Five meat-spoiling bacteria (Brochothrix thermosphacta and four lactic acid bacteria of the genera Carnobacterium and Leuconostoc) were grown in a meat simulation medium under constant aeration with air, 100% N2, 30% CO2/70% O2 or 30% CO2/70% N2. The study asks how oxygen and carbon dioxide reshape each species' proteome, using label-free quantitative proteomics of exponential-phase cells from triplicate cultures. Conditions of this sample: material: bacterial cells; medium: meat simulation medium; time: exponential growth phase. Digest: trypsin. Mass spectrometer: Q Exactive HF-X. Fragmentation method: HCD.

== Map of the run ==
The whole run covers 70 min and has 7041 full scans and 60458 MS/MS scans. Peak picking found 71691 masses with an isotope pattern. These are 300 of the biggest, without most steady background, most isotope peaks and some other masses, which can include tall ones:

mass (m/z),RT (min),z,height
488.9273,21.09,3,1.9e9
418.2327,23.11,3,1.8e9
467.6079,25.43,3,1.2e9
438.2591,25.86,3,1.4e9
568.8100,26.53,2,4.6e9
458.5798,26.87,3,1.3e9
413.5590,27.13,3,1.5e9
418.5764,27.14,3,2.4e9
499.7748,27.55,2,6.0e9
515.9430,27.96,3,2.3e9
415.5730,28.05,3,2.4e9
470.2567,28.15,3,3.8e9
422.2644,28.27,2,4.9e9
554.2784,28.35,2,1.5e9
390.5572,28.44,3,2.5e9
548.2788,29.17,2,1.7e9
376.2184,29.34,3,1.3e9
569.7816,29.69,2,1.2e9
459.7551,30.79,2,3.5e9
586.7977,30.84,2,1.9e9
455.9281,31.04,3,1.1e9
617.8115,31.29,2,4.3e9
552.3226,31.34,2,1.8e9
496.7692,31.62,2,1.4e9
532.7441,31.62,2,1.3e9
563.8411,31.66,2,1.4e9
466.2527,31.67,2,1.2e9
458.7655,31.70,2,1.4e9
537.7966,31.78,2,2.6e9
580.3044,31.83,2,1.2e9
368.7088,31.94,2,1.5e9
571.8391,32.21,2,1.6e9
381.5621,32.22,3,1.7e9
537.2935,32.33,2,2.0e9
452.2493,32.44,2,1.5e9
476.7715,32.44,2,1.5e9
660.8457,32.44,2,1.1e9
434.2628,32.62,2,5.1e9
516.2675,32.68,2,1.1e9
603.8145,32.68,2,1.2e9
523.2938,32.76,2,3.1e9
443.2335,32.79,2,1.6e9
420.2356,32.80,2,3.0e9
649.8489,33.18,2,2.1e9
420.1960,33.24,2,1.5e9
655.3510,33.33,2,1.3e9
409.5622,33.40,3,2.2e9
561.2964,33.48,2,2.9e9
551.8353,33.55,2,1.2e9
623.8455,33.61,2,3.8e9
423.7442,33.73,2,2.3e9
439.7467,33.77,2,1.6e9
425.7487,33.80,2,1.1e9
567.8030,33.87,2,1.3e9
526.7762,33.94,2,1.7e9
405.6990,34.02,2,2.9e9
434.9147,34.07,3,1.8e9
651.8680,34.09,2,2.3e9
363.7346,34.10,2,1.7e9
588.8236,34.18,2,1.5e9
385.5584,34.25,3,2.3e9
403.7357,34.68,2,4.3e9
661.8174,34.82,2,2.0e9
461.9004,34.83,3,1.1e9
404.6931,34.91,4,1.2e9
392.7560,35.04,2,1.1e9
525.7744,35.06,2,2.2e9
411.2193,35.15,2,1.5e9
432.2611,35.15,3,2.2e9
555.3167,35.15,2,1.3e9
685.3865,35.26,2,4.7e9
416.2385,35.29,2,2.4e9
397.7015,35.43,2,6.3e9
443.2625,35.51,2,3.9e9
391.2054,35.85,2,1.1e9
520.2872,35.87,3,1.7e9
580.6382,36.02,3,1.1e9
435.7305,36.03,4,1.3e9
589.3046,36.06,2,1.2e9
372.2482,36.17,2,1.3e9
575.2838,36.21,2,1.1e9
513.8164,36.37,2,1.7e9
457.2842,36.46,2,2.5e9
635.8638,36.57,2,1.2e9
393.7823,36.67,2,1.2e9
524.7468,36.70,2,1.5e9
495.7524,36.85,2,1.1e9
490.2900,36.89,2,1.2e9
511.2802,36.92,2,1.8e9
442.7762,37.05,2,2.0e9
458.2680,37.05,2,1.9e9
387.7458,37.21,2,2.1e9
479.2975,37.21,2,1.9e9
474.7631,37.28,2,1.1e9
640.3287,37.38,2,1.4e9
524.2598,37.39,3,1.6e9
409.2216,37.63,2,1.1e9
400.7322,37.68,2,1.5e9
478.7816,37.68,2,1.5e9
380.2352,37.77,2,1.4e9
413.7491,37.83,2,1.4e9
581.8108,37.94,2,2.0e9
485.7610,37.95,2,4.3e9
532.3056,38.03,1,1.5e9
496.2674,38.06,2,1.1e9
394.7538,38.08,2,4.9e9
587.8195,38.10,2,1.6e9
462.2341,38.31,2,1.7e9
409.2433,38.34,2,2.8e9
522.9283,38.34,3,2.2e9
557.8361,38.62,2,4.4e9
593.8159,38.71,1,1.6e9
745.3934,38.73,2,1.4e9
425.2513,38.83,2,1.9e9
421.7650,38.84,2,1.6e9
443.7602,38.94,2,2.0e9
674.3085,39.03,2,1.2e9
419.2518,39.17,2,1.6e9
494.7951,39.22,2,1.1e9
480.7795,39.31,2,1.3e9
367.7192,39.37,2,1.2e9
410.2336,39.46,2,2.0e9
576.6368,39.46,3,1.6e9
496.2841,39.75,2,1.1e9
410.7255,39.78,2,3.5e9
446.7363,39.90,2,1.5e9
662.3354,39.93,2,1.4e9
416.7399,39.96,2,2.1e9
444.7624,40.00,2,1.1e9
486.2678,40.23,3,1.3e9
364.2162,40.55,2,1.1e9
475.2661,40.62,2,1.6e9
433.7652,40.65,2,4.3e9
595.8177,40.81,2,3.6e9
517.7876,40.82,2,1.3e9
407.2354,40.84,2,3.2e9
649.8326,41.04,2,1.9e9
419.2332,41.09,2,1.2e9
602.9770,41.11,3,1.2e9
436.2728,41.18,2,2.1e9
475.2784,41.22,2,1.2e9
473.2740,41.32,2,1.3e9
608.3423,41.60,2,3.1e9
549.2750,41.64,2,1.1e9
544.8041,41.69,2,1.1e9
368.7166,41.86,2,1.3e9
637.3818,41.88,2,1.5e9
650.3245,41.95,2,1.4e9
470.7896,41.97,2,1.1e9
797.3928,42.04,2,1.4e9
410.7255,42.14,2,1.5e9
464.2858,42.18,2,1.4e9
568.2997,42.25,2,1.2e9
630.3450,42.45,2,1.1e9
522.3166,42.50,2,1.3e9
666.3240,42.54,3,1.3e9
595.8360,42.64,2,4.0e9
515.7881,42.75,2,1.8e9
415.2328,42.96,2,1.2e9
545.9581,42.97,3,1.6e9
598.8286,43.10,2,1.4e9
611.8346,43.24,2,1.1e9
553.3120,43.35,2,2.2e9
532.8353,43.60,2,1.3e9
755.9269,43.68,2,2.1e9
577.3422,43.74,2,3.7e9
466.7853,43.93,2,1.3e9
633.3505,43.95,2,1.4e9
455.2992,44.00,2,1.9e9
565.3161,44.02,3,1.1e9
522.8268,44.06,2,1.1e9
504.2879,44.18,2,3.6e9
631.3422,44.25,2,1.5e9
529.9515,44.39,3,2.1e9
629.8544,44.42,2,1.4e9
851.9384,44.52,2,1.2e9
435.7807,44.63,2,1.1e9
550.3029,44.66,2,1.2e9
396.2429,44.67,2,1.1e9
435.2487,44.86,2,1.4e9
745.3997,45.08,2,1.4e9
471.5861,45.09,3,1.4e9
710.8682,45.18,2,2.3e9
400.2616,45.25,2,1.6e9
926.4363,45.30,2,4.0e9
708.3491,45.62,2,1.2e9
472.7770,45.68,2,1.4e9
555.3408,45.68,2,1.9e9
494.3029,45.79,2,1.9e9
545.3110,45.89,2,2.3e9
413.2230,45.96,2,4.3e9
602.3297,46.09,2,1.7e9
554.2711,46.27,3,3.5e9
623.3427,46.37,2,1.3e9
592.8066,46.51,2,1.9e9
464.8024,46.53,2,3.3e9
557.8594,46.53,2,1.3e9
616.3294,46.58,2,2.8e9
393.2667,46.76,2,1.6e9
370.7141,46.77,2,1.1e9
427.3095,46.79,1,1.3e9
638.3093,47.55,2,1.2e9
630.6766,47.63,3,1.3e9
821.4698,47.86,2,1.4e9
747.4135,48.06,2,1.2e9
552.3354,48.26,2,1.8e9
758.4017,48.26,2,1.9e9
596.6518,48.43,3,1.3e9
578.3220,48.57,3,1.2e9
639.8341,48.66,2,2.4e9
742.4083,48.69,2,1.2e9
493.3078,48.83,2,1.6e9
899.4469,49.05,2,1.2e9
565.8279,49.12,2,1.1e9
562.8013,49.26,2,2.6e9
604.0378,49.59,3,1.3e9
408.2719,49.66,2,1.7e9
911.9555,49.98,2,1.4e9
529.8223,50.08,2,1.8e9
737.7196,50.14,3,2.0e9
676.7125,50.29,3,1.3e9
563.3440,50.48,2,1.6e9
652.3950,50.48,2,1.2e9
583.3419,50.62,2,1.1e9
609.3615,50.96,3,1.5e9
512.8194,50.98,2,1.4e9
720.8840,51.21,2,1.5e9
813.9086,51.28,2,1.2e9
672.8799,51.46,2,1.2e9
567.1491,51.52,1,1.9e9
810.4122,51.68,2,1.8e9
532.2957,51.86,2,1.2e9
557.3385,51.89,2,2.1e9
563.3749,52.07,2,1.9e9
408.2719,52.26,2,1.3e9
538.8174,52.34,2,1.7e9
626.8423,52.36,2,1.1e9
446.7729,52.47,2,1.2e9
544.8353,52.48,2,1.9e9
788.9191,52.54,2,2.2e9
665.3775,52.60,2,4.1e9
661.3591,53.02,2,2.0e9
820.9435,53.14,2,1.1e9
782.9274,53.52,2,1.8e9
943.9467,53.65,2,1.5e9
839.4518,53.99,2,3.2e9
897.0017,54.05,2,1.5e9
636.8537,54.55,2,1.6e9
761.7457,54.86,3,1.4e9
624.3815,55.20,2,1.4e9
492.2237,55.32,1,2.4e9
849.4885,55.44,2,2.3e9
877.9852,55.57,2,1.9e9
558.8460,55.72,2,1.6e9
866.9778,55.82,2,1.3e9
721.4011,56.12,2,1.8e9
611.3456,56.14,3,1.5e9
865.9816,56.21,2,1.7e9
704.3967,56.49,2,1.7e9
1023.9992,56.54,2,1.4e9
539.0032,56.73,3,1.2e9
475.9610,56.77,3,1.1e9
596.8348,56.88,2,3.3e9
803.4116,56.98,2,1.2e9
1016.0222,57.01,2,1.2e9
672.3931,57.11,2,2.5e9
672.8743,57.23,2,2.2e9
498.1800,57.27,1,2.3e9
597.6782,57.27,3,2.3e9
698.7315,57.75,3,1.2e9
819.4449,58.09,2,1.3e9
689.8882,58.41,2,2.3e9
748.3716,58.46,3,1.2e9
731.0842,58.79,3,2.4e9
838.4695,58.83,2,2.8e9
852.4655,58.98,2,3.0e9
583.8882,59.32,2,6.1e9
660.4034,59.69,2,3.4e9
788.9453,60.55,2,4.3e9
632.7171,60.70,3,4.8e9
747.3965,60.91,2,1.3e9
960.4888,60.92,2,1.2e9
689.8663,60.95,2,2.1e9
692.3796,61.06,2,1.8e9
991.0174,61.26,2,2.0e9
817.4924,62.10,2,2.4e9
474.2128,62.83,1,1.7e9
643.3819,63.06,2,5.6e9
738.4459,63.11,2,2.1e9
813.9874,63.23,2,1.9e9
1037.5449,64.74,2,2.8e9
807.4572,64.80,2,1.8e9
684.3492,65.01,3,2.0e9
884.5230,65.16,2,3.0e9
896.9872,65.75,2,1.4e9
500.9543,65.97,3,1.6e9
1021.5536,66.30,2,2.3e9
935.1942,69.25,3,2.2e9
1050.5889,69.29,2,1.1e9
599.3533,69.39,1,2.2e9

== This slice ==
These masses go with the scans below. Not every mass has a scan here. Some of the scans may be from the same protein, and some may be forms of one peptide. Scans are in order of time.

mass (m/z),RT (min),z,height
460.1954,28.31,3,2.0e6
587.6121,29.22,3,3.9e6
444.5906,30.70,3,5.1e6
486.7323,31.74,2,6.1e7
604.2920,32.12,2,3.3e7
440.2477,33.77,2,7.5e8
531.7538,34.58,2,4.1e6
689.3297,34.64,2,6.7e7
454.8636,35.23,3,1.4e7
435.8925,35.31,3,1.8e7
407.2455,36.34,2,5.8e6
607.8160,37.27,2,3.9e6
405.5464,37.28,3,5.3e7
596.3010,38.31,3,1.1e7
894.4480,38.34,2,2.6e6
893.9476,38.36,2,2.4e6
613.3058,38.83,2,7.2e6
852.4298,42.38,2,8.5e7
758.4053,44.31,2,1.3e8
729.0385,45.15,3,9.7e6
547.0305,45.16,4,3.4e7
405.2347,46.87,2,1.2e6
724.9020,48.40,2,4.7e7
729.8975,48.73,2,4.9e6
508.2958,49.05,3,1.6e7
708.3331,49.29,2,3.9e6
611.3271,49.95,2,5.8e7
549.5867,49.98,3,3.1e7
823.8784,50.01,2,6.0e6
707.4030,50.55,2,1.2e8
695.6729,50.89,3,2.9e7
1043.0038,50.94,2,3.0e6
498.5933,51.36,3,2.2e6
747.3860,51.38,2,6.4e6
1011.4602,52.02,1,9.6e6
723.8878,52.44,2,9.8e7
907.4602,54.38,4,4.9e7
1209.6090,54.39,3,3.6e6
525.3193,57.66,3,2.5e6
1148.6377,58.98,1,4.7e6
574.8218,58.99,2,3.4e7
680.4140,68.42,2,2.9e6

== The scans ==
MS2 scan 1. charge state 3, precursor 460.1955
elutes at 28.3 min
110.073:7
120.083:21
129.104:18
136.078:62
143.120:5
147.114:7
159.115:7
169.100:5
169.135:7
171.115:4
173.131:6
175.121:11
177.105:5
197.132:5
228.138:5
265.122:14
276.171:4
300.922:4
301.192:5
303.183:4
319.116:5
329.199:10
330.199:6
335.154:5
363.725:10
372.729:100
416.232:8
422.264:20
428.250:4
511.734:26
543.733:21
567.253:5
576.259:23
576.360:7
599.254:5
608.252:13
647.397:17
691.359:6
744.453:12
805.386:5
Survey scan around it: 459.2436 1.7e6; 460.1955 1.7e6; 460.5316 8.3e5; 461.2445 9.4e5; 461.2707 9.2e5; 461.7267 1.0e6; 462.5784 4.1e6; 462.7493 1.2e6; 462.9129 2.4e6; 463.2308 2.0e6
Top candidate: YEGM(ox)DRFEC(cam)R, very likely
Peak labels: 120.083 [imm. F]; 136.078 [imm. Y]; 175.121 [y_1]; 265.122 [a_2]; 335.154 [y_2]; 543.733 [y_8++]; 599.254 [y_9-H2O++]; 608.252 [y_9++]

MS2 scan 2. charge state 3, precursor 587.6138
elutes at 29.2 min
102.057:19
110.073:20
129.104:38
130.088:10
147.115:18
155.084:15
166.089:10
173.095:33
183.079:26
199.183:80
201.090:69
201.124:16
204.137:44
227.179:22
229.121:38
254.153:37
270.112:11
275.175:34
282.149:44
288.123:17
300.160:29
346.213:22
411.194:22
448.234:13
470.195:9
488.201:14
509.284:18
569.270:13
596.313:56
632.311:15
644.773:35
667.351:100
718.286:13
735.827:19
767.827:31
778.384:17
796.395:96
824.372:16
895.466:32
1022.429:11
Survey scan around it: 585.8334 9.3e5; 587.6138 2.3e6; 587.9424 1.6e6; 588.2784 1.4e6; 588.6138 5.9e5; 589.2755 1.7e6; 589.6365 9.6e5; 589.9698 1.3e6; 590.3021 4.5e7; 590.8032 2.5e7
Top candidate: IIVM(ox)HEDGSMNENAGK, very likely
Peak labels: 102.057 [imm. E]; 110.073 [imm. H]; 129.104 [y_1-H2O]; 130.088 [y_1-NH3]; 147.115 [y_1]; 199.183 [a_2]; 204.137 [y_2]; 227.179 [b_2]; 275.175 [y_3]; 632.311 [y_6]; 644.773 [y_12++]; 718.286 [y_13++]; 735.827 [y_14-CH4SO++]; 767.827 [y_14++]; 824.372 [y_15++]; 1022.429 [y_10]

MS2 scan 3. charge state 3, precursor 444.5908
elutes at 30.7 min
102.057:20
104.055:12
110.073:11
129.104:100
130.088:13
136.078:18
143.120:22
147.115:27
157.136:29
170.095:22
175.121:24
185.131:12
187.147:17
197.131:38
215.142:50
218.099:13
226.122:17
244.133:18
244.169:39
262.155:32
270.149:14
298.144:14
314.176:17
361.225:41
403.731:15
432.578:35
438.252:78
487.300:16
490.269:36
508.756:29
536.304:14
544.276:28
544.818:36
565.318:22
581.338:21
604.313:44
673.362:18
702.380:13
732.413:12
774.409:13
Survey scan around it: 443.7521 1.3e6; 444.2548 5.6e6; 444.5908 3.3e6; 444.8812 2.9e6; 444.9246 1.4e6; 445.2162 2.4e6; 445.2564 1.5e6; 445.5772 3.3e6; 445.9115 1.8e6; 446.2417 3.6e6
Top candidate: ELDKLKNEVSR via the M+1 peak, near certain
Peak labels: 102.057 [a_1]; 175.121 [y_1]; 215.142 [a_2]; 262.155 [y_2]; 361.225 [y_3]; 438.252 [p-H2O+++]; 487.300 [y_8++]; 490.269 [y_4]; 536.304 [y_9-NH3++]; 544.818 [y_9++]; 581.338 [b_5-H2O]; 604.313 [y_5]; 732.413 [y_6]

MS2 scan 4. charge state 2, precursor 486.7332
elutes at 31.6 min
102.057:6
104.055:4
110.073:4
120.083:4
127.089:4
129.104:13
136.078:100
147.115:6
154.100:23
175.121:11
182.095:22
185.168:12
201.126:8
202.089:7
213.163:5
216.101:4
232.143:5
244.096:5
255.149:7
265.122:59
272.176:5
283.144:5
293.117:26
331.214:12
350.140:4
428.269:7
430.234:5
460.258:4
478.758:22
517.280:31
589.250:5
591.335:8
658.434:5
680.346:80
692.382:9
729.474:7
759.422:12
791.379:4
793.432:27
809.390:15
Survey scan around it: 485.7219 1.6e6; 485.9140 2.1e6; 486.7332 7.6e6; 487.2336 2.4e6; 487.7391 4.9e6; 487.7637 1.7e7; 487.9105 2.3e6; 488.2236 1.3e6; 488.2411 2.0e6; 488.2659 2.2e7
Top candidate: YEYGEVGR, near certain
Peak labels: 102.057 [imm. E]; 136.078 [imm. Y]; 175.121 [y_1]; 232.143 [y_2]; 265.122 [a_2]; 293.117 [b_2]; 331.214 [y_3]; 350.140 [internal EYG]; 460.258 [y_4]; 517.280 [y_5]; 680.346 [y_6]; 791.379 [y_7-H2O]; 809.390 [y_7]

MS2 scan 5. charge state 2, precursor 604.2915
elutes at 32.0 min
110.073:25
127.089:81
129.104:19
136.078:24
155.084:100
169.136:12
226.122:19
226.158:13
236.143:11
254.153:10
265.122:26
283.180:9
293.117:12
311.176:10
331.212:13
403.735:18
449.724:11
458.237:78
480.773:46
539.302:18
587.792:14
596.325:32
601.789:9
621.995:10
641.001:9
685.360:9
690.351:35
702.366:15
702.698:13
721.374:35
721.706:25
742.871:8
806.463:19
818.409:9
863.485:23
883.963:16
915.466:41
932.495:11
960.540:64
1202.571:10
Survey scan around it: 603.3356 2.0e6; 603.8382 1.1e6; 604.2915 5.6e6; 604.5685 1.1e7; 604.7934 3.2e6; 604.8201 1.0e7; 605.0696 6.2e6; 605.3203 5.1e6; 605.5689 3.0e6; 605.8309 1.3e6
Top candidate: YEPQSIEEGR, very likely
Peak labels: 136.078 [imm. Y]; 265.122 [a_2]; 293.117 [b_2]; 449.724 [y_8-NH3++]; 458.237 [y_8++]; 690.351 [y_6]; 818.409 [y_7]; 915.466 [y_8]

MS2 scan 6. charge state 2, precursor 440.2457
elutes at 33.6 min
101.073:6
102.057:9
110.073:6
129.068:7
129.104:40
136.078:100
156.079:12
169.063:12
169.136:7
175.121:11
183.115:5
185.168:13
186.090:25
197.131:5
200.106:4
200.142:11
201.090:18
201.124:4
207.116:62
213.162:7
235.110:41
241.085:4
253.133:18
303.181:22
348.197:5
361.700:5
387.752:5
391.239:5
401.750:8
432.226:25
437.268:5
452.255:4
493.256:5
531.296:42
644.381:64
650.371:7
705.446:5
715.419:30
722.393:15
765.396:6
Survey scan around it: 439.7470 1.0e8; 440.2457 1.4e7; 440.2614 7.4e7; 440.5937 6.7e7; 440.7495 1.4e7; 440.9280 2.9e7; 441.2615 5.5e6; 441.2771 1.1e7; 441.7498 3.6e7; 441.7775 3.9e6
Top candidate: YALVEQR via the M+1 peak, near certain
Peak labels: 101.073 [imm. Q]; 102.057 [imm. E]; 136.078 [imm. Y]; 175.121 [y_1]; 185.168 [internal LV-CO]; 207.116 [a_2]; 213.162 [internal LV]; 235.110 [b_2]; 303.181 [y_2]; 348.197 [b_3]; 432.226 [y_3]; 531.296 [y_4]; 644.381 [y_5]; 715.419 [y_6]

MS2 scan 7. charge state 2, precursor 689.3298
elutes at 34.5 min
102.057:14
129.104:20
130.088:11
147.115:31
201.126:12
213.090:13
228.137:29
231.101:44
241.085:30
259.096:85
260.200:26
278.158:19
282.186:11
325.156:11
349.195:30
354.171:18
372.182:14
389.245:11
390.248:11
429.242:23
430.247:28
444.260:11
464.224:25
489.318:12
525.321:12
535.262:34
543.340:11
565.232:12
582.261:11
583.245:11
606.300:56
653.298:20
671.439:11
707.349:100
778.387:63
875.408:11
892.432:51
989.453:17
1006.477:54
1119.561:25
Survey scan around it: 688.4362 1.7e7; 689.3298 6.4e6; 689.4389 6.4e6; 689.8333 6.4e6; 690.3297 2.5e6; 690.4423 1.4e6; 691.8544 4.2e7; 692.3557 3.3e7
Top candidate: EELNNATAADAMK, near certain
Peak labels: 102.057 [a_1]; 129.104 [y_1-H2O]; 130.088 [y_1-NH3]; 147.115 [y_1]; 228.137 [internal LN]; 231.101 [a_2]; 241.085 [b_2-H2O]; 259.096 [b_2]; 278.158 [y_2]; 349.195 [y_3]; 354.171 [b_3-H2O]; 372.182 [b_3]; 464.224 [y_4]; 535.262 [y_5]; 582.261 [b_5-H2O]; 583.245 [b_5-NH3]; 606.300 [y_6]; 653.298 [b_6-H2O]; 707.349 [y_7]; 778.387 [y_8]; 875.408 [y_9-NH3]; 892.432 [y_9]; 989.453 [y_10-NH3]; 1006.477 [y_10]; 1119.561 [y_11]

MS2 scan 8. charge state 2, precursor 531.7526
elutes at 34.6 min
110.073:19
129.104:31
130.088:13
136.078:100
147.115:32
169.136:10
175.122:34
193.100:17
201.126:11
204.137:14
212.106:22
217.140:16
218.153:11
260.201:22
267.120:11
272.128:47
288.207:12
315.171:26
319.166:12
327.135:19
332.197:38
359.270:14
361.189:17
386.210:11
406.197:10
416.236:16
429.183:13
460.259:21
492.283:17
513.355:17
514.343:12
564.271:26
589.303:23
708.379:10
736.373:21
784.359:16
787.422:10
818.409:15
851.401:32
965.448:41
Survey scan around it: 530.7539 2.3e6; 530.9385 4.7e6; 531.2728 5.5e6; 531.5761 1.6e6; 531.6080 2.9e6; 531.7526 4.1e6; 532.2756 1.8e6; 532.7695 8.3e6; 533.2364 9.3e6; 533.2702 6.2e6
Top candidate: PNDFEVGER, near certain
Peak labels: 175.122 [y_1]; 212.106 [b_2]; 327.135 [b_3]; 361.189 [y_3]; 460.259 [y_4]; 589.303 [y_5]; 736.373 [y_6]; 851.401 [y_7]; 965.448 [y_8]

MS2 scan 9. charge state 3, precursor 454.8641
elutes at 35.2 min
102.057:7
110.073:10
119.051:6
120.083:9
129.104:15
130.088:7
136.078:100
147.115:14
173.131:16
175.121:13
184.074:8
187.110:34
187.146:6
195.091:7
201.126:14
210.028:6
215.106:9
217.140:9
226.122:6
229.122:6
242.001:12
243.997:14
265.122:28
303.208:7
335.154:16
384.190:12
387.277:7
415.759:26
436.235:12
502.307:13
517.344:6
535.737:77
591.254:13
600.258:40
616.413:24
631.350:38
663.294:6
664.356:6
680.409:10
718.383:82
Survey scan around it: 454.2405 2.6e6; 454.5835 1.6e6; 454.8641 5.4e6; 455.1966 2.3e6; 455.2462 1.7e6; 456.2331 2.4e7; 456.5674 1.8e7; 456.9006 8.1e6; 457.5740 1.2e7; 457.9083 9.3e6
Compared with scan 1, the neutral mass is about 15.99 Da lighter. Recurring here: that scan's y_1 and y_2. Moved by the same mass, divided by the ion's charge: scan 1's y_8++ to 535.737, y_9++ to 600.258.
Top candidate: YEGMDRFEC(cam)R, near certain
Peak labels: 102.057 [imm. E]; 120.083 [imm. F]; 136.078 [imm. Y]; 175.121 [y_1]; 265.122 [a_2]; 335.154 [y_2]; 384.190 [y_5++]; 535.737 [y_8++]; 591.254 [y_9-H2O++]; 600.258 [y_9++]

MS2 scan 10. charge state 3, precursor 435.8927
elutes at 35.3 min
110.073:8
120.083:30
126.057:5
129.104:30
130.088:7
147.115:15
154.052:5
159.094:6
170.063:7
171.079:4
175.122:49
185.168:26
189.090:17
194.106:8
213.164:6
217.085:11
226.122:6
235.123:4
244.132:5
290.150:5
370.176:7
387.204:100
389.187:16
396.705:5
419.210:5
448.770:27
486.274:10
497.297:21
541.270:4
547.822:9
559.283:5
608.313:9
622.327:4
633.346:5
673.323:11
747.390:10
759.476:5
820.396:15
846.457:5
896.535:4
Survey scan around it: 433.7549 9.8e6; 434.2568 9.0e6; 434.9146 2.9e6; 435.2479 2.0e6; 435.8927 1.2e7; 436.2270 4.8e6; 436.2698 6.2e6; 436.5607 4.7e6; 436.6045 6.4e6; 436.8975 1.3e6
Top candidate: SEDKVNFVPDR, near certain
Peak labels: 120.083 [imm. F]; 175.122 [y_1]; 189.090 [a_2]; 194.106 [y_3++]; 217.085 [b_2]; 244.132 [internal DK]; 290.150 [y_2]; 370.176 [y_3-NH3]; 387.204 [y_3]; 486.274 [y_4]; 541.270 [b_5-H2O]; 559.283 [b_5]; 633.346 [y_5]; 673.323 [b_6]; 747.390 [y_6]; 820.396 [b_7]; 846.457 [y_7]

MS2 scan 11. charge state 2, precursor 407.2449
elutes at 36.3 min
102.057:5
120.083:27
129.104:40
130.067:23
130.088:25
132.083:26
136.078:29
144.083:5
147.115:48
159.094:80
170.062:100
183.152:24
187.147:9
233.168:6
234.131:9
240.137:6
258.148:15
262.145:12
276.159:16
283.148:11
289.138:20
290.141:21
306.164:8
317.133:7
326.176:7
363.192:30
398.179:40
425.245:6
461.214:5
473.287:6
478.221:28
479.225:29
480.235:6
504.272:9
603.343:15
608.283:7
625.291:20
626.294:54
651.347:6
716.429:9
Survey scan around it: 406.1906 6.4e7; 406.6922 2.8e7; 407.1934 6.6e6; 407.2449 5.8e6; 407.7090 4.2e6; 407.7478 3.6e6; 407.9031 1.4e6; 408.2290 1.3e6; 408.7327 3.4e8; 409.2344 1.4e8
Top candidate: PIDVIEK, near certain
Peak labels: 102.057 [imm. E]; 129.104 [y_1-H2O]; 130.088 [y_1-NH3]; 147.115 [y_1]; 183.152 [a_2]; 258.148 [y_2-H2O]; 276.159 [y_2]; 326.176 [b_3]; 425.245 [b_4]; 603.343 [y_5]; 716.429 [y_6]

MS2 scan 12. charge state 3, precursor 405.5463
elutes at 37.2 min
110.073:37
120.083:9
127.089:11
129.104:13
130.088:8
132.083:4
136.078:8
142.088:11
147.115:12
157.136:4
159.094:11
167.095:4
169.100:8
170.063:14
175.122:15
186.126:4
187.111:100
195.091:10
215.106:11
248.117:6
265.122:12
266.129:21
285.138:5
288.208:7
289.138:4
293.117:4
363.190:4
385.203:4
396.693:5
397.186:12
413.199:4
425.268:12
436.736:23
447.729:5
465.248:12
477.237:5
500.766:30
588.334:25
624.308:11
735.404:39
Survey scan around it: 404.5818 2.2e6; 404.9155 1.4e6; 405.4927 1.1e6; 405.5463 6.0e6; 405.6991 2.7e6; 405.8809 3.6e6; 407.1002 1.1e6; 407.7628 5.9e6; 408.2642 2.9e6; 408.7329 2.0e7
Top candidate: DVAGHFYHLR, near certain
Peak labels: 110.073 [imm. H]; 120.083 [imm. F]; 136.078 [imm. Y]; 167.095 [internal GH-CO]; 175.122 [y_1]; 187.111 [a_2]; 195.091 [internal GH]; 215.106 [b_2]; 266.129 [internal AGH]; 285.138 [internal HF]; 288.208 [y_2]; 413.199 [internal AGHF]; 425.268 [y_3]; 436.736 [y_6++]; 465.248 [y_7++]; 500.766 [y_8++]; 588.334 [y_4]; 735.404 [y_5]

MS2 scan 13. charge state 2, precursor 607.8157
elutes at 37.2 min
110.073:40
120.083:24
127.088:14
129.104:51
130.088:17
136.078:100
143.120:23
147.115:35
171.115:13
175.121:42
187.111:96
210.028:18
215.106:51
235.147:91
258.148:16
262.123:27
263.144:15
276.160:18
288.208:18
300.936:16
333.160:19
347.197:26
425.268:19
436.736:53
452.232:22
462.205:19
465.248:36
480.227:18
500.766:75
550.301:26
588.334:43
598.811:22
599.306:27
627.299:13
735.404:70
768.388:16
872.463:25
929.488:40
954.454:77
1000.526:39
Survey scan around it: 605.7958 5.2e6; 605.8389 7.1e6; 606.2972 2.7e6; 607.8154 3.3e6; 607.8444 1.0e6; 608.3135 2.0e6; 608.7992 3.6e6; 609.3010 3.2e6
The same neutral mass as scan 12, in a different charge state and at about the same time. The peaks in common include scan 12's y_1, y_2, y_3, y_4, y_5, y_6++, y_7++ and y_8++.
Top candidate: DVAGHFYHLR, near certain
Peak labels: 110.073 [imm. H]; 120.083 [imm. F]; 136.078 [imm. Y]; 143.120 [internal VA-CO]; 171.115 [internal VA]; 175.121 [y_1]; 187.111 [a_2]; 215.106 [b_2]; 258.148 [a_3]; 288.208 [y_2]; 425.268 [y_3]; 436.736 [y_6++]; 452.232 [a_5]; 465.248 [y_7++]; 480.227 [b_5]; 500.766 [y_8++]; 550.301 [y_9++]; 588.334 [y_4]; 598.811 [p-H2O++]; 599.306 [p-NH3++]; 627.299 [b_6]; 735.404 [y_5]; 872.463 [y_6]; 929.488 [y_7]; 1000.526 [y_8]

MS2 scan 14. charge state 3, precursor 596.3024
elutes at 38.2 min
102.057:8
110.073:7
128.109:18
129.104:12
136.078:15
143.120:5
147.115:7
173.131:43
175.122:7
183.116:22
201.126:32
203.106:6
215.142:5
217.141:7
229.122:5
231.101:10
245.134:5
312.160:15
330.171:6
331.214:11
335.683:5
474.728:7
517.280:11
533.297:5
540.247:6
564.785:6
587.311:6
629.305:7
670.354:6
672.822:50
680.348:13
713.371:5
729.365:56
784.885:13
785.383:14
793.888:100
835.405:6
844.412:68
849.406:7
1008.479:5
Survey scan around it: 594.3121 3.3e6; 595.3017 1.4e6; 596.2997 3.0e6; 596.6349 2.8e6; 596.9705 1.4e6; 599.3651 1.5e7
Compared with scan 4, this peptide measures about 814.43 Da heavier. Shared peaks include scan 4's y_1, y_3, y_5 and y_6.
Top candidate: VTELSERYEYGEVGR, near certain
Peak labels: 102.057 [imm. E]; 136.078 [imm. Y]; 173.131 [a_2]; 175.122 [y_1]; 183.116 [b_2-H2O]; 201.126 [b_2]; 203.106 [internal TE-CO]; 229.122 [internal EV]; 231.101 [internal TE]; 312.160 [b_3-H2O]; 330.171 [b_3]; 331.214 [y_3]; 517.280 [y_5]; 564.785 [y_9++]; 629.305 [y_10++]; 672.822 [y_11++]; 680.348 [y_6]; 729.365 [y_12++]; 784.885 [y_13-H2O++]; 785.383 [y_13-H2O++ isotope]; 793.888 [y_13++]; 835.405 [y_14-H2O++]; 844.412 [y_14++]

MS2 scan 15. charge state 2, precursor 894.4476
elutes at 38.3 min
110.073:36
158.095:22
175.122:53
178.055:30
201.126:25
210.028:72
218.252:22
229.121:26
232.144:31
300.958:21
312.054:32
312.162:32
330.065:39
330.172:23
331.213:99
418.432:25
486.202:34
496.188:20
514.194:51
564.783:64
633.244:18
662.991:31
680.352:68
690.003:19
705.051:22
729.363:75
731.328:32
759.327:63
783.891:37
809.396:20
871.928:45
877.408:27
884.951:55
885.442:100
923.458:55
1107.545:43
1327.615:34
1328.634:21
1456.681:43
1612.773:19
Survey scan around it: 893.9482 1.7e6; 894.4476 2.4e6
Top candidate: VTELSERYEYGEVGR via the M+1 peak, near certain
Peak labels: 158.095 [y_1-NH3]; 175.122 [y_1]; 201.126 [b_2]; 232.144 [y_2]; 312.162 [b_3-H2O]; 330.172 [b_3]; 331.213 [y_3]; 564.783 [y_9++]; 680.352 [y_6]; 729.363 [y_12++]; 809.396 [y_7]; 885.442 [p-NH3++]; 1107.545 [b_9]; 1456.681 [b_12]; 1612.773 [b_14]

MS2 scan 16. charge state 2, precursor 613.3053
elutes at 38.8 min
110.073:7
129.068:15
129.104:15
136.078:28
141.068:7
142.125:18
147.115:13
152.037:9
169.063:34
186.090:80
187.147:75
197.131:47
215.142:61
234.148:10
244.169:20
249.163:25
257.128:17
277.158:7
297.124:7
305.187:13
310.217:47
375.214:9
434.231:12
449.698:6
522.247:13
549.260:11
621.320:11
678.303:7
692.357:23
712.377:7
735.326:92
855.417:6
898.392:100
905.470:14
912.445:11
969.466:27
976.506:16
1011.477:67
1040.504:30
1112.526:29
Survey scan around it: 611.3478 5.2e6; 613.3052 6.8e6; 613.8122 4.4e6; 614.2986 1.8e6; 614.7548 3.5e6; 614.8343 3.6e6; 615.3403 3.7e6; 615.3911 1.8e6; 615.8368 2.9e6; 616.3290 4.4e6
Top candidate: ITLYGEDEASK, very likely
Peak labels: 129.104 [y_1-H2O]; 136.078 [imm. Y]; 147.115 [y_1]; 187.147 [a_2]; 197.131 [b_2-H2O]; 215.142 [b_2]; 234.148 [y_2]; 249.163 [internal LY-CO]; 277.158 [internal LY]; 305.187 [y_3]; 310.217 [b_3-H2O]; 434.231 [y_4]; 449.698 [y_8++]; 549.260 [y_5]; 678.303 [y_6]; 735.326 [y_7]; 898.392 [y_8]; 1011.477 [y_9]; 1112.526 [y_10]

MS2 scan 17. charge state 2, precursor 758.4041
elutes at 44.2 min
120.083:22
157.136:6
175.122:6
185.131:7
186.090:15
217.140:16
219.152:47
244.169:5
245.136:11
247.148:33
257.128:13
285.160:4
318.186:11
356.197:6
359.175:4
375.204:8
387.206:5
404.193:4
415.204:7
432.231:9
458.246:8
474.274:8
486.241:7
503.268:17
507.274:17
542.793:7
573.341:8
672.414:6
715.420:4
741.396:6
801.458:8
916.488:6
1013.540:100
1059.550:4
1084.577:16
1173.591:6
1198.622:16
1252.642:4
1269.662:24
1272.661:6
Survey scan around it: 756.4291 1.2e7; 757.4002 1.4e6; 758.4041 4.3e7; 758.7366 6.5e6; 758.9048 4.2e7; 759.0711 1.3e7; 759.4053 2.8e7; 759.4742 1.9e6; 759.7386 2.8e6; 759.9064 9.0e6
Top candidate: FVANAPDEVVVAER, near certain
Peak labels: 120.083 [imm. F]; 175.122 [y_1]; 186.090 [internal AN]; 219.152 [a_2]; 247.148 [b_2]; 257.128 [internal ANA]; 285.160 [internal VAN]; 318.186 [b_3]; 356.197 [internal VANA]; 375.204 [y_3]; 415.204 [b_4-NH3]; 432.231 [b_4]; 474.274 [y_4]; 486.241 [b_5-NH3]; 503.268 [b_5]; 507.274 [y_9++]; 542.793 [y_10++]; 573.341 [y_5]; 672.414 [y_6]; 801.458 [y_7]; 916.488 [y_8]; 1013.540 [y_9]; 1084.577 [y_10]; 1198.622 [y_11]; 1252.642 [y_12-NH3]; 1269.662 [y_12]

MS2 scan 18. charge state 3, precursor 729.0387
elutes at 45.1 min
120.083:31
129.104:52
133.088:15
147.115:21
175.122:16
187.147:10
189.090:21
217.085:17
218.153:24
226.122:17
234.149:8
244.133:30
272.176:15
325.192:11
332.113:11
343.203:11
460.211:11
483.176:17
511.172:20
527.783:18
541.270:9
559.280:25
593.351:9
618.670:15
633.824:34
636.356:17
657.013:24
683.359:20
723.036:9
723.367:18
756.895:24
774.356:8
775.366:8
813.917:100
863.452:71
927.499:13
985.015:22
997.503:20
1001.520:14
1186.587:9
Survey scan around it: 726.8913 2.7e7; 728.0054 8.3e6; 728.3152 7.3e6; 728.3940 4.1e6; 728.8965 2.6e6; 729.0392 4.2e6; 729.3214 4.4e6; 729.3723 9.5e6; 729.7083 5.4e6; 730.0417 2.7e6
Against scan 10, this peptide measures about 879.44 Da heavier. Shared peaks include that scan's b_2, b_5 and y_1. Moved by the same mass, divided by the ion's charge: that scan's y_3++ to 633.824 (y_10++ here).
Top candidate: SEDKVNFVPDRFDAQYVR, near certain
Peak labels: 120.083 [imm. F]; 175.122 [y_1]; 189.090 [a_2]; 217.085 [b_2]; 244.133 [internal DK]; 332.113 [b_3]; 343.203 [internal DKV]; 460.211 [b_4]; 527.783 [y_8++]; 541.270 [b_5-H2O]; 559.280 [b_5]; 618.670 [y_15+++]; 633.824 [y_10++]; 636.356 [y_5]; 657.013 [y_16+++]; 683.359 [y_11++]; 723.036 [p-H2O+++]; 723.367 [p-NH3+++]; 756.895 [y_12++]; 813.917 [y_13++]; 863.452 [y_14++]; 927.499 [y_15++]; 985.015 [y_16++]

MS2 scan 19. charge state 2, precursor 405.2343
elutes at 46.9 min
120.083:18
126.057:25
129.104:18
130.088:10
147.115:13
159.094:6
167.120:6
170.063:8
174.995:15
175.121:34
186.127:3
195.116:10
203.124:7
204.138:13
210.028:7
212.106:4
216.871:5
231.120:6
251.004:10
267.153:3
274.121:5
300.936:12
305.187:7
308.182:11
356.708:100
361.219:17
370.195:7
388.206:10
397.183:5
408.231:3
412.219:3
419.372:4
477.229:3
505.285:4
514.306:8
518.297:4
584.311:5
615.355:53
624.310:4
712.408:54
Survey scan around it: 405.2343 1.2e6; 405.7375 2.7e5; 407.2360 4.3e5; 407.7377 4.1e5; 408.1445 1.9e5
Top candidate: PPPNVTGK, near certain
Peak labels: 129.104 [y_1-H2O]; 130.088 [y_1-NH3]; 147.115 [y_1]; 167.120 [a_2]; 186.127 [y_2-H2O]; 195.116 [b_2]; 204.138 [y_2]; 212.106 [internal PN]; 305.187 [y_3]; 308.182 [y_6++]; 356.708 [y_7++]; 388.206 [b_4-H2O]; 408.231 [internal PPNV]; 505.285 [b_5]; 518.297 [y_5]; 615.355 [y_6]; 712.408 [y_7]

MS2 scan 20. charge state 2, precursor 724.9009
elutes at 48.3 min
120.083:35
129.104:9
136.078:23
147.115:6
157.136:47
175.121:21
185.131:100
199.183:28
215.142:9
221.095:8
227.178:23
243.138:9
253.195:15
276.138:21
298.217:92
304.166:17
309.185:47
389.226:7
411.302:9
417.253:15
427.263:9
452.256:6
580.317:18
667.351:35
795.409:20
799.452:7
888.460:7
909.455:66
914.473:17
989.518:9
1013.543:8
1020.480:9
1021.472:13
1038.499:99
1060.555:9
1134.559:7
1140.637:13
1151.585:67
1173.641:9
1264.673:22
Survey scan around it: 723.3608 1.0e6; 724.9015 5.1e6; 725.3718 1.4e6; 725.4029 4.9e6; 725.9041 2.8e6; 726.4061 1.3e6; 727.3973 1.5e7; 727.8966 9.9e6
Top candidate: ALLLENQSYIER, near certain
Peak labels: 136.078 [imm. Y]; 157.136 [a_2]; 175.121 [y_1]; 185.131 [b_2]; 199.183 [internal LL-CO]; 215.142 [internal LE-CO]; 227.178 [internal LL]; 243.138 [internal LE]; 298.217 [b_3]; 304.166 [y_2]; 411.302 [b_4]; 417.253 [y_3]; 580.317 [y_4]; 667.351 [y_5]; 795.409 [y_6]; 909.455 [y_7]; 1020.480 [y_8-H2O]; 1021.472 [y_8-NH3]; 1038.499 [y_8]; 1134.559 [y_9-NH3]; 1151.585 [y_9]; 1264.673 [y_10]

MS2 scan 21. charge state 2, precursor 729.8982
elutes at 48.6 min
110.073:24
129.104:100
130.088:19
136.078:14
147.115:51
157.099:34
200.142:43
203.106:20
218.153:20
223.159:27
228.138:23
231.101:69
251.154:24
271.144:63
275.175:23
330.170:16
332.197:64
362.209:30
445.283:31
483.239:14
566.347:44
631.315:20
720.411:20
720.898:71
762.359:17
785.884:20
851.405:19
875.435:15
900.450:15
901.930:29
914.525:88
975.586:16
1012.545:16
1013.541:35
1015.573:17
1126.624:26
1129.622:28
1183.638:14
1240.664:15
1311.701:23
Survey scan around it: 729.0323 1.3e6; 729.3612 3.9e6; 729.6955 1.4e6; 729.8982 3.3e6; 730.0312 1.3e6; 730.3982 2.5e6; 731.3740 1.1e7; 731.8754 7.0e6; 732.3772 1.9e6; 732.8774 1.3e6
Top candidate: TEVNTPLSRPITM, likely
Peak labels: 203.106 [a_2]; 231.101 [b_2]; 330.170 [b_3]; 914.525 [y_8]; 1015.573 [y_9]; 1129.622 [y_10]

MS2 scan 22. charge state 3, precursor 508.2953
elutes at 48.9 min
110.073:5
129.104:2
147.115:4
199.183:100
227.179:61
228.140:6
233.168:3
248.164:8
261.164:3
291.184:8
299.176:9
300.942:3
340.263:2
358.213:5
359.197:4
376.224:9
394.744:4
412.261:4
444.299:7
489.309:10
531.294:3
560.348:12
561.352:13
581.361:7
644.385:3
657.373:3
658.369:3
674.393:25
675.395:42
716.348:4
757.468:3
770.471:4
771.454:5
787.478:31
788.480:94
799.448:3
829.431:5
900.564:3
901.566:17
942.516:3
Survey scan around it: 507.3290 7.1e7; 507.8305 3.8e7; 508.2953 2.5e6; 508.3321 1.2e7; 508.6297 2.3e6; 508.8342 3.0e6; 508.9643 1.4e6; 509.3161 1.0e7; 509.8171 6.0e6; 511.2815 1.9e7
Top candidate: RPFEDALIHGLVR, very likely
Peak labels: 110.073 [imm. H]; 291.184 [y_5++]; 444.299 [y_4]; 581.361 [y_5]; 716.348 [b_6]; 829.431 [b_7]; 942.516 [b_8]
Likely interfering peptide: LLLNALQTK (2+, m/z 507.33): 147.115 [y_1]; 227.179 [b_2]; 248.164 [y_2]; 340.263 [b_3]; 376.224 [y_3]; 489.309 [y_4]; 560.348 [y_5]; 674.393 [y_6]; 787.478 [y_7]; 900.564 [y_8]

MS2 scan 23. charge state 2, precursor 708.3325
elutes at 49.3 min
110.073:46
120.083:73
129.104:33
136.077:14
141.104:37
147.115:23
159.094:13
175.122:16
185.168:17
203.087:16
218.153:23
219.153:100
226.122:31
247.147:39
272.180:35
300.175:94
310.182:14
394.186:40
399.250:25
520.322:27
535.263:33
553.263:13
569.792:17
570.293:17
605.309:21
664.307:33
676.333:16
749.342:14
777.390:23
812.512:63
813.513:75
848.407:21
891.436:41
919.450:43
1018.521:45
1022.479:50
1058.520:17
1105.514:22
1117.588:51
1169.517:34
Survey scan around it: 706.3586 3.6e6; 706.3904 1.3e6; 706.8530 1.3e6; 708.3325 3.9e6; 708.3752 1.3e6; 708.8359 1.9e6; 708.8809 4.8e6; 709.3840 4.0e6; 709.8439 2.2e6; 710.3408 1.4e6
Top candidate: FVM(ox)MNIEGMEAK, near certain
Peak labels: 120.083 [imm. F]; 129.104 [y_1-H2O]; 147.115 [y_1]; 218.153 [y_2]; 219.153 [a_2]; 247.147 [b_2]; 394.186 [b_3]; 535.263 [y_5]; 664.307 [y_6]; 676.333 [p-CH4SO++]; 777.390 [y_7]; 891.436 [y_8]; 1022.479 [y_9]; 1105.514 [y_10-CH4SO]; 1169.517 [y_10]
Likely interfering peptide: IWVVAVDEETQK (2+, m/z 708.88): 300.175 [b_2]; 749.342 [y_6]; 848.407 [y_7]; 919.450 [y_8]; 1018.521 [y_9]; 1117.588 [y_10]

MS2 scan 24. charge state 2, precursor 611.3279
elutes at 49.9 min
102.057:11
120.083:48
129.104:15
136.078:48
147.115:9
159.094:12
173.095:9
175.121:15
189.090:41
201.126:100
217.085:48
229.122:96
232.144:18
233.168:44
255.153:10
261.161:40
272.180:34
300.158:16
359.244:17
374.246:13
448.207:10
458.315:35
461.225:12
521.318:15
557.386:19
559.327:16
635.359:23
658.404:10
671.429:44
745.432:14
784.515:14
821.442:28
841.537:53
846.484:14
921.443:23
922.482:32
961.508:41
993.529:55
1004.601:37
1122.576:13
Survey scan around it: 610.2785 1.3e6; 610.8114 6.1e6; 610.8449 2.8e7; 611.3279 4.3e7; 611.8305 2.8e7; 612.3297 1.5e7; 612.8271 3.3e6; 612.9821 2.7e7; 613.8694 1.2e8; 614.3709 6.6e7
Top candidate: VEATWNFINK, near certain
Peak labels: 102.057 [imm. E]; 120.083 [imm. F]; 129.104 [y_1-H2O]; 147.115 [y_1]; 159.094 [imm. W]; 173.095 [internal AT]; 201.126 [a_2]; 229.122 [b_2]; 261.161 [y_2]; 300.158 [b_3]; 374.246 [y_3]; 448.207 [internal WNF]; 521.318 [y_4]; 635.359 [y_5]; 821.442 [y_6]; 922.482 [y_7]; 993.529 [y_8]; 1122.576 [y_9]
Likely interfering peptide: FLDTSVVIDGR (2+, m/z 611.34): 175.121 [y_1]; 232.144 [y_2]; 559.327 [y_5]; 745.432 [y_7]; 846.484 [y_8]; 961.508 [y_9]

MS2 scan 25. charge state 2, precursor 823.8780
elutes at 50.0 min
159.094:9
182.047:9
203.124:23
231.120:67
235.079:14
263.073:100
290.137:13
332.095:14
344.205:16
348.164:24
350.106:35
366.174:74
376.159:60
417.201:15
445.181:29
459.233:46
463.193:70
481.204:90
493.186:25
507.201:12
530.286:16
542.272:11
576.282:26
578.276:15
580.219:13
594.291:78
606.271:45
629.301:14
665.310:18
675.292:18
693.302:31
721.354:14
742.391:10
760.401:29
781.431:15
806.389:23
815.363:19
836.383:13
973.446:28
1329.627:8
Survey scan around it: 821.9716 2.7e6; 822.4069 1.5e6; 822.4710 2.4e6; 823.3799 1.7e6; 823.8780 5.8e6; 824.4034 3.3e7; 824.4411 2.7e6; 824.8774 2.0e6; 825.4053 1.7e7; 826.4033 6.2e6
Top candidate: WMENIHDWC(cam)ISR, very likely
Peak labels: 159.094 [imm. W]; 290.137 [a_2]; 665.310 [y_10++]; 693.302 [b_10++]; 721.354 [y_5]; 815.363 [p-NH3++]; 836.383 [y_6]; 973.446 [y_7]; 1329.627 [y_10]

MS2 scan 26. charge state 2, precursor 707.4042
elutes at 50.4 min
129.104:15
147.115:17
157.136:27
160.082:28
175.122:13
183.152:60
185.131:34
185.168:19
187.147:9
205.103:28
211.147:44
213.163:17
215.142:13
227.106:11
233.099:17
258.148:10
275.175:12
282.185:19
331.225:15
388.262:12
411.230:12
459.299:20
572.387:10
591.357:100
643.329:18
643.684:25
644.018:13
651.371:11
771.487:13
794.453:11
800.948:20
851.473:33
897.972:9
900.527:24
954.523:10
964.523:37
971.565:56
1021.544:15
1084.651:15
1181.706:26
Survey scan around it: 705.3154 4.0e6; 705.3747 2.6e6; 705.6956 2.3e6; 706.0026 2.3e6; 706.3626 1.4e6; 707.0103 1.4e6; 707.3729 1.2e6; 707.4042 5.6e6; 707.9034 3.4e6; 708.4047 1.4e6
Top candidate: MTPLAEQALALQK, near certain
Peak labels: 129.104 [y_1-H2O]; 147.115 [y_1]; 157.136 [internal LA-CO]; 183.152 [internal PL-CO]; 185.131 [internal LA]; 205.103 [a_2]; 211.147 [internal PL]; 233.099 [b_2]; 258.148 [y_2-NH3]; 275.175 [y_2]; 282.185 [internal PLA]; 388.262 [y_3]; 411.230 [internal PLAE]; 459.299 [y_4]; 572.387 [y_5]; 591.357 [y_11++]; 771.487 [y_7]; 900.527 [y_8]; 971.565 [y_9]; 1084.651 [y_10]; 1181.706 [y_11]

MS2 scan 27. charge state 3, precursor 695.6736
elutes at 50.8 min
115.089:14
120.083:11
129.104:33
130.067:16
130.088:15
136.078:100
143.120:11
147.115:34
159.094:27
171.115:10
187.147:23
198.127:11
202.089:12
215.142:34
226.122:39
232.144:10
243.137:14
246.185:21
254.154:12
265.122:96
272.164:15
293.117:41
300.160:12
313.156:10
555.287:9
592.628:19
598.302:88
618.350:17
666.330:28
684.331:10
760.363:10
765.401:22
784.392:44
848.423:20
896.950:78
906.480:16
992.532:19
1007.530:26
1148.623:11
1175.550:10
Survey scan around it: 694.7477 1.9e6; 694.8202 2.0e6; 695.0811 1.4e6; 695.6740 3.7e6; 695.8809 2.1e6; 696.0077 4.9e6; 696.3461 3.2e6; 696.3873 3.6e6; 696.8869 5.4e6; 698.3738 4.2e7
Top candidate: YEPQSIEEGRYDWWVK, near certain
Peak labels: 129.104 [y_1-H2O]; 130.088 [y_1-NH3]; 136.078 [imm. Y]; 147.115 [y_1]; 159.094 [imm. W]; 198.127 [internal PQ-CO]; 215.142 [internal IE-CO]; 226.122 [internal PQ]; 243.137 [internal IE]; 246.185 [y_2]; 265.122 [a_2]; 293.117 [b_2]; 313.156 [internal PQS]; 555.287 [y_8++]; 598.302 [y_14+++]; 618.350 [y_4]; 684.331 [y_10++]; 784.392 [y_12++]; 848.423 [y_13++]; 896.950 [y_14++]

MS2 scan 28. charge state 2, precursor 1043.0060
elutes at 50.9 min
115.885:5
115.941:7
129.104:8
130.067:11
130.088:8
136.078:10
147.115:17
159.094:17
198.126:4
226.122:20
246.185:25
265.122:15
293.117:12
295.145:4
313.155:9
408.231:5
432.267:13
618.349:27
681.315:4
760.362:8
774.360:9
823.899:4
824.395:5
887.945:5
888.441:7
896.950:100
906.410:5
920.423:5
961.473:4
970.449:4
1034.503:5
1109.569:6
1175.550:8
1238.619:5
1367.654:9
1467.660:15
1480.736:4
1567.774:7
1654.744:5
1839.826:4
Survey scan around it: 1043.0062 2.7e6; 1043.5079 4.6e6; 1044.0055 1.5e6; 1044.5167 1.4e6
Same neutral mass as scan 27, at another charge and at about the same time. Shared peaks include scan 27's b_2, y_1, y_2, y_4 and y_14++.
Top candidate: YEPQSIEEGRYDWWVK, near certain
Peak labels: 129.104 [y_1-H2O]; 130.088 [y_1-NH3]; 136.078 [imm. Y]; 147.115 [y_1]; 159.094 [imm. W]; 198.126 [internal PQ-CO]; 226.122 [internal PQ]; 246.185 [y_2]; 265.122 [a_2]; 293.117 [b_2]; 295.145 [internal PQS-H2O]; 313.155 [internal PQS]; 432.267 [y_3]; 618.349 [y_4]; 887.945 [y_14-H2O++]; 888.441 [y_14-NH3++]; 896.950 [y_14++]; 920.423 [b_14++]; 961.473 [y_15++]; 1109.569 [y_8]; 1238.619 [y_9]; 1367.654 [y_10]; 1467.660 [b_12]; 1480.736 [y_11]; 1567.774 [y_12]; 1839.826 [b_14]

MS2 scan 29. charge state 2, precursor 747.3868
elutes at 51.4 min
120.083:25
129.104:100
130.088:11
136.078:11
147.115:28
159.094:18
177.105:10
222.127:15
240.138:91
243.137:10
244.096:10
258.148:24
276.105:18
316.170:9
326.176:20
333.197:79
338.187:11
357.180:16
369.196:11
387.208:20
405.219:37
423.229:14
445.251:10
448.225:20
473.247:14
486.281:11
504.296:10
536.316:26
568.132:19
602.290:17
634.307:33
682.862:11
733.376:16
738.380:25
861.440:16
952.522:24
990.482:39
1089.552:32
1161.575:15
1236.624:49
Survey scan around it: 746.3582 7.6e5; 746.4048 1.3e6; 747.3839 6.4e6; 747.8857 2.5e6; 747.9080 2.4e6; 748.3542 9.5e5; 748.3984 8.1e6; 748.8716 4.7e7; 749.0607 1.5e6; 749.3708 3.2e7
Top candidate: EKFVEQVWDWK, near certain
Peak labels: 120.083 [imm. F]; 129.104 [y_1-H2O]; 130.088 [y_1-NH3]; 147.115 [y_1]; 159.094 [imm. W]; 240.138 [b_2-H2O]; 258.148 [b_2]; 316.170 [y_2-NH3]; 333.197 [y_2]; 357.180 [internal VEQ]; 387.208 [b_3-H2O]; 405.219 [b_3]; 448.225 [y_3]; 486.281 [b_4-H2O]; 634.307 [y_4]; 682.862 [y_10++]; 733.376 [y_5]; 738.380 [p-H2O++]; 861.440 [y_6]; 990.482 [y_7]; 1089.552 [y_8]; 1161.575 [b_9]; 1236.624 [y_9]

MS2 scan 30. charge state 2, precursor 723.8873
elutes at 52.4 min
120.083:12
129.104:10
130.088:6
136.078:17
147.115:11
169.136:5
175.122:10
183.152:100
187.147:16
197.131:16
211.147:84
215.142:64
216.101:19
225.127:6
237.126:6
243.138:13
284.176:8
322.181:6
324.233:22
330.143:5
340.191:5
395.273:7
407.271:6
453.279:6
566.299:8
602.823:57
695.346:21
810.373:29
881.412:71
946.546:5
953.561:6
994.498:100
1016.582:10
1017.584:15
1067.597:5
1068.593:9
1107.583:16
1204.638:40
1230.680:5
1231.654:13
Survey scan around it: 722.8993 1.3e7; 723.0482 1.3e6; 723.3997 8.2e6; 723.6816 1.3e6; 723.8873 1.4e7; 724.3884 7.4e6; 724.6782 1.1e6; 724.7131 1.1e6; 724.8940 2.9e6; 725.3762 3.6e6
Top candidate: EIPIIADEYVER, near certain
Peak labels: 136.078 [imm. Y]; 175.122 [y_1]; 183.152 [internal IP-CO]; 211.147 [internal IP]; 215.142 [a_2]; 225.127 [b_2-H2O]; 243.138 [b_2]; 322.181 [b_3-H2O]; 324.233 [internal IPI]; 340.191 [b_3]; 395.273 [internal PIIA]; 453.279 [b_4]; 566.299 [y_4]; 602.823 [y_10++]; 695.346 [y_5]; 810.373 [y_6]; 881.412 [y_7]; 994.498 [y_8]; 1107.583 [y_9]; 1204.638 [y_10]

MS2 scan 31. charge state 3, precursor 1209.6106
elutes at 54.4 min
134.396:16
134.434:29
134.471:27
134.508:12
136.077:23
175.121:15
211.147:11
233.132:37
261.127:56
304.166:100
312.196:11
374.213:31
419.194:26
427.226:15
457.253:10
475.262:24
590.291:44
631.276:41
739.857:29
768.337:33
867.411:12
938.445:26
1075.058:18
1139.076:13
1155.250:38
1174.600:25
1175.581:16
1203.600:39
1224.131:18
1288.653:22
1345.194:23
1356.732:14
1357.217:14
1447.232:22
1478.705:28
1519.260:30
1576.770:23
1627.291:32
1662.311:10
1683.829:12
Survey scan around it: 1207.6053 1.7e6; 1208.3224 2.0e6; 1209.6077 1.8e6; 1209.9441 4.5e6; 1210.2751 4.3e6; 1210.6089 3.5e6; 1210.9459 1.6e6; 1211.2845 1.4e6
Top candidate: YPLTDGSGFLEVATTRPETIPGDTAVAVHPDDER, near certain
Peak labels: 136.077 [imm. Y]; 175.121 [y_1]; 211.147 [internal PL]; 233.132 [a_2]; 261.127 [b_2]; 304.166 [y_2]; 312.196 [internal PLT]; 374.213 [b_3]; 419.194 [y_3]; 427.226 [internal PLTD]; 457.253 [b_4-H2O]; 475.262 [b_4]; 590.291 [b_5]; 631.276 [y_5]; 739.857 [y_14++]; 768.337 [y_6]; 867.411 [y_7]; 938.445 [y_8]; 1075.058 [b_20++]; 1139.076 [y_21++]; 1155.250 [y_33+++]; 1174.600 [y_22++]; 1203.600 [p-H2O+++]; 1224.131 [y_23++]; 1288.653 [y_24++]; 1345.194 [b_26++]; 1447.232 [y_27++]; 1478.705 [y_14]; 1519.260 [y_29++]; 1576.770 [y_30++]

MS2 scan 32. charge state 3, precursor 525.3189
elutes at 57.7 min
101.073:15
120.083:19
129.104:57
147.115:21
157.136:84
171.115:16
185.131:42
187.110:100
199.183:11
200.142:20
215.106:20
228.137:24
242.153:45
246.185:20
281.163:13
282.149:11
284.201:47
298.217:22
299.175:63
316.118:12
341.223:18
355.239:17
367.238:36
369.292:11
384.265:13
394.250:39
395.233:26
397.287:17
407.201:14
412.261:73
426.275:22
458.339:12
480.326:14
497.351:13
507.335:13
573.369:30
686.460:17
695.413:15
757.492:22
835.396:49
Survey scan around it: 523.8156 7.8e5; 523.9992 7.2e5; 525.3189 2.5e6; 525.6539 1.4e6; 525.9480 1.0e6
Top candidate: AIIKDFEALDLVVK, near certain
Peak labels: 120.083 [imm. F]; 129.104 [y_1-H2O]; 147.115 [y_1]; 157.136 [a_2]; 185.131 [b_2]; 246.185 [y_2]; 298.217 [b_3]; 458.339 [y_4]; 573.369 [y_5]; 686.460 [y_6]; 695.413 [y_12++]; 757.492 [y_7]

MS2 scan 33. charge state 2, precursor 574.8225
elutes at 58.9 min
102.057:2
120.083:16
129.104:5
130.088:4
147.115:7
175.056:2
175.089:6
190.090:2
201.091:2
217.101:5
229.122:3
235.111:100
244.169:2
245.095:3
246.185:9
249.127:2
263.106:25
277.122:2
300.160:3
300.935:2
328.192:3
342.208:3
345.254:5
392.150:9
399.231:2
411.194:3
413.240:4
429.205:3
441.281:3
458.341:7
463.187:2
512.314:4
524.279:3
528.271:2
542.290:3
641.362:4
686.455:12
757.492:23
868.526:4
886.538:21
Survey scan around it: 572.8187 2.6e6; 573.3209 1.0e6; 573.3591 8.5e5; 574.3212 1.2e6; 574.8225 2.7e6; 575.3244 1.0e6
Compared with scan 32, this peptide measures about 425.30 Da lighter. Recurring here: that scan's y_1, y_2, y_4, y_6 and y_7.
Top candidate: DFEALDLVVK, near certain
Peak labels: 102.057 [imm. E]; 120.083 [imm. F]; 129.104 [y_1-H2O]; 130.088 [y_1-NH3]; 147.115 [y_1]; 201.091 [internal EA]; 229.122 [internal LD]; 235.111 [a_2]; 245.095 [b_2-H2O]; 246.185 [y_2]; 249.127 [internal FE-CO]; 263.106 [b_2]; 277.122 [internal FE]; 300.160 [internal ALD]; 328.192 [internal DLV]; 342.208 [internal LDL]; 345.254 [y_3]; 392.150 [b_3]; 429.205 [internal EALD]; 458.341 [y_4]; 463.187 [b_4]; 686.455 [y_6]; 757.492 [y_7]; 868.526 [y_8-H2O]; 886.538 [y_8]

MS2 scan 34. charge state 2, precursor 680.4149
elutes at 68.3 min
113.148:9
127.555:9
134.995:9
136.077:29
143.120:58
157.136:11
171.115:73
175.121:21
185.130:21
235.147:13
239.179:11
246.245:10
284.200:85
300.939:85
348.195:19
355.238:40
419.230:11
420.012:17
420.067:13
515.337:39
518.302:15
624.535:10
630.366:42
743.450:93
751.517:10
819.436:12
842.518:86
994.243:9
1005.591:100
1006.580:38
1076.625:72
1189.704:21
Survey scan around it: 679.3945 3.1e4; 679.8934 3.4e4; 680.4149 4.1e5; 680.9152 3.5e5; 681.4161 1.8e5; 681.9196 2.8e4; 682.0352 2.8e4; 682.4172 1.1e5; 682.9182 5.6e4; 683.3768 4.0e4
Top candidate: AVLAYVLDNILR, near certain
Peak labels: 136.077 [imm. Y]; 143.120 [a_2]; 157.136 [internal LA-CO]; 171.115 [b_2]; 175.121 [y_1]; 185.130 [internal LA]; 284.200 [b_3]; 348.195 [internal LAY]; 355.238 [b_4]; 515.337 [y_4]; 518.302 [b_5]; 630.366 [y_5]; 743.450 [y_6]; 842.518 [y_7]; 1005.591 [y_8]; 1076.625 [y_9]; 1189.704 [y_10]

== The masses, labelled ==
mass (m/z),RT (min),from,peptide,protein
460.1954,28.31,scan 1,YEGM(ox)DRFEC(cam)R,valS
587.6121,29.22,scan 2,IIVM(ox)HEDGSMNENAGK,valS
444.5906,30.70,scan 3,ELDKLKNEVSR via the M+1 peak,valS
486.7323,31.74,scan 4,YEYGEVGR,valS
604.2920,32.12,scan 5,YEPQSIEEGR,valS
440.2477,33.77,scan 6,YALVEQR via the M+1 peak,valS
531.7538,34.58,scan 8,PNDFEVGER,valS
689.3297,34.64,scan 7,EELNNATAADAMK,valS
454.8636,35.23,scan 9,YEGMDRFEC(cam)R,valS
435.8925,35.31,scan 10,SEDKVNFVPDR,valS
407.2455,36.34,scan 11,PIDVIEK,valS
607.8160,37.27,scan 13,DVAGHFYHLR,valS
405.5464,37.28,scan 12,DVAGHFYHLR,valS
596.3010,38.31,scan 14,VTELSERYEYGEVGR,valS
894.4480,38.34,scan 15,VTELSERYEYGEVGR via the M+1 peak,valS
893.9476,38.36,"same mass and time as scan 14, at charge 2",VTELSERYEYGEVGR,valS
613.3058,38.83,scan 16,ITLYGEDEASK,valS
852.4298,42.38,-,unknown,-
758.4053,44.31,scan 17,FVANAPDEVVVAER,valS
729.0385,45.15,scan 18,SEDKVNFVPDRFDAQYVR,valS
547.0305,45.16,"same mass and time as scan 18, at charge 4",SEDKVNFVPDRFDAQYVR,valS
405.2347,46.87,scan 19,PPPNVTGK,valS
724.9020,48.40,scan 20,ALLLENQSYIER,valS
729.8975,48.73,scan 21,TEVNTPLSRPITM (uncertain),"valS, if the peptide is right"
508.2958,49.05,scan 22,RPFEDALIHGLVR,valS
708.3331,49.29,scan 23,FVM(ox)MNIEGMEAK,valS
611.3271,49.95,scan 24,VEATWNFINK,valS
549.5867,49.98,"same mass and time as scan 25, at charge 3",WMENIHDWC(cam)ISR,valS
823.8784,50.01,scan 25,WMENIHDWC(cam)ISR,valS
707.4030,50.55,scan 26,MTPLAEQALALQK,valS
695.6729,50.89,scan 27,YEPQSIEEGRYDWWVK,valS
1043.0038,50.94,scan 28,YEPQSIEEGRYDWWVK,valS
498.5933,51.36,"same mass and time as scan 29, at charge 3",EKFVEQVWDWK,valS
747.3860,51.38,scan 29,EKFVEQVWDWK,valS
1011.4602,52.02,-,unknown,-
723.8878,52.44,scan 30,EIPIIADEYVER,valS
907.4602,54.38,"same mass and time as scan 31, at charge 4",YPLTDGSGFLEVATTRPETIPGDTAVAVHPDDER,valS
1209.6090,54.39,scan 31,YPLTDGSGFLEVATTRPETIPGDTAVAVHPDDER,valS
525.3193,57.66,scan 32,AIIKDFEALDLVVK,valS
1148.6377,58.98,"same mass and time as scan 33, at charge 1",DFEALDLVVK,valS
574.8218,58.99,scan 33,DFEALDLVVK,valS
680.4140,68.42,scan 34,AVLAYVLDNILR,valS

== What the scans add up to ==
- Scans 1, 2, 3, 4, 5, 6, 7, 8, 9, 10, 11, 12, 13, 14, 15, 16, 17, 18, 19, 20, 22, 23, 24, 25, 26, 27, 28, 29, 30, 31, 32, 33 and 34: 29 peptides of Valine--tRNA ligase (valS, A0A291C1F8). These scans cover residues 12-27, 47-54, 114-124, 198-241, 258-269, 284-292, 298-323, 325-338, 368-410, 505-517, 534-540, 567-576, 583-594, 620-634, 654-664, 669-680, 714-726, 763-774, 823-833, 843-856 and 866-872 of its 879 residues. Scan 21 may belong here too.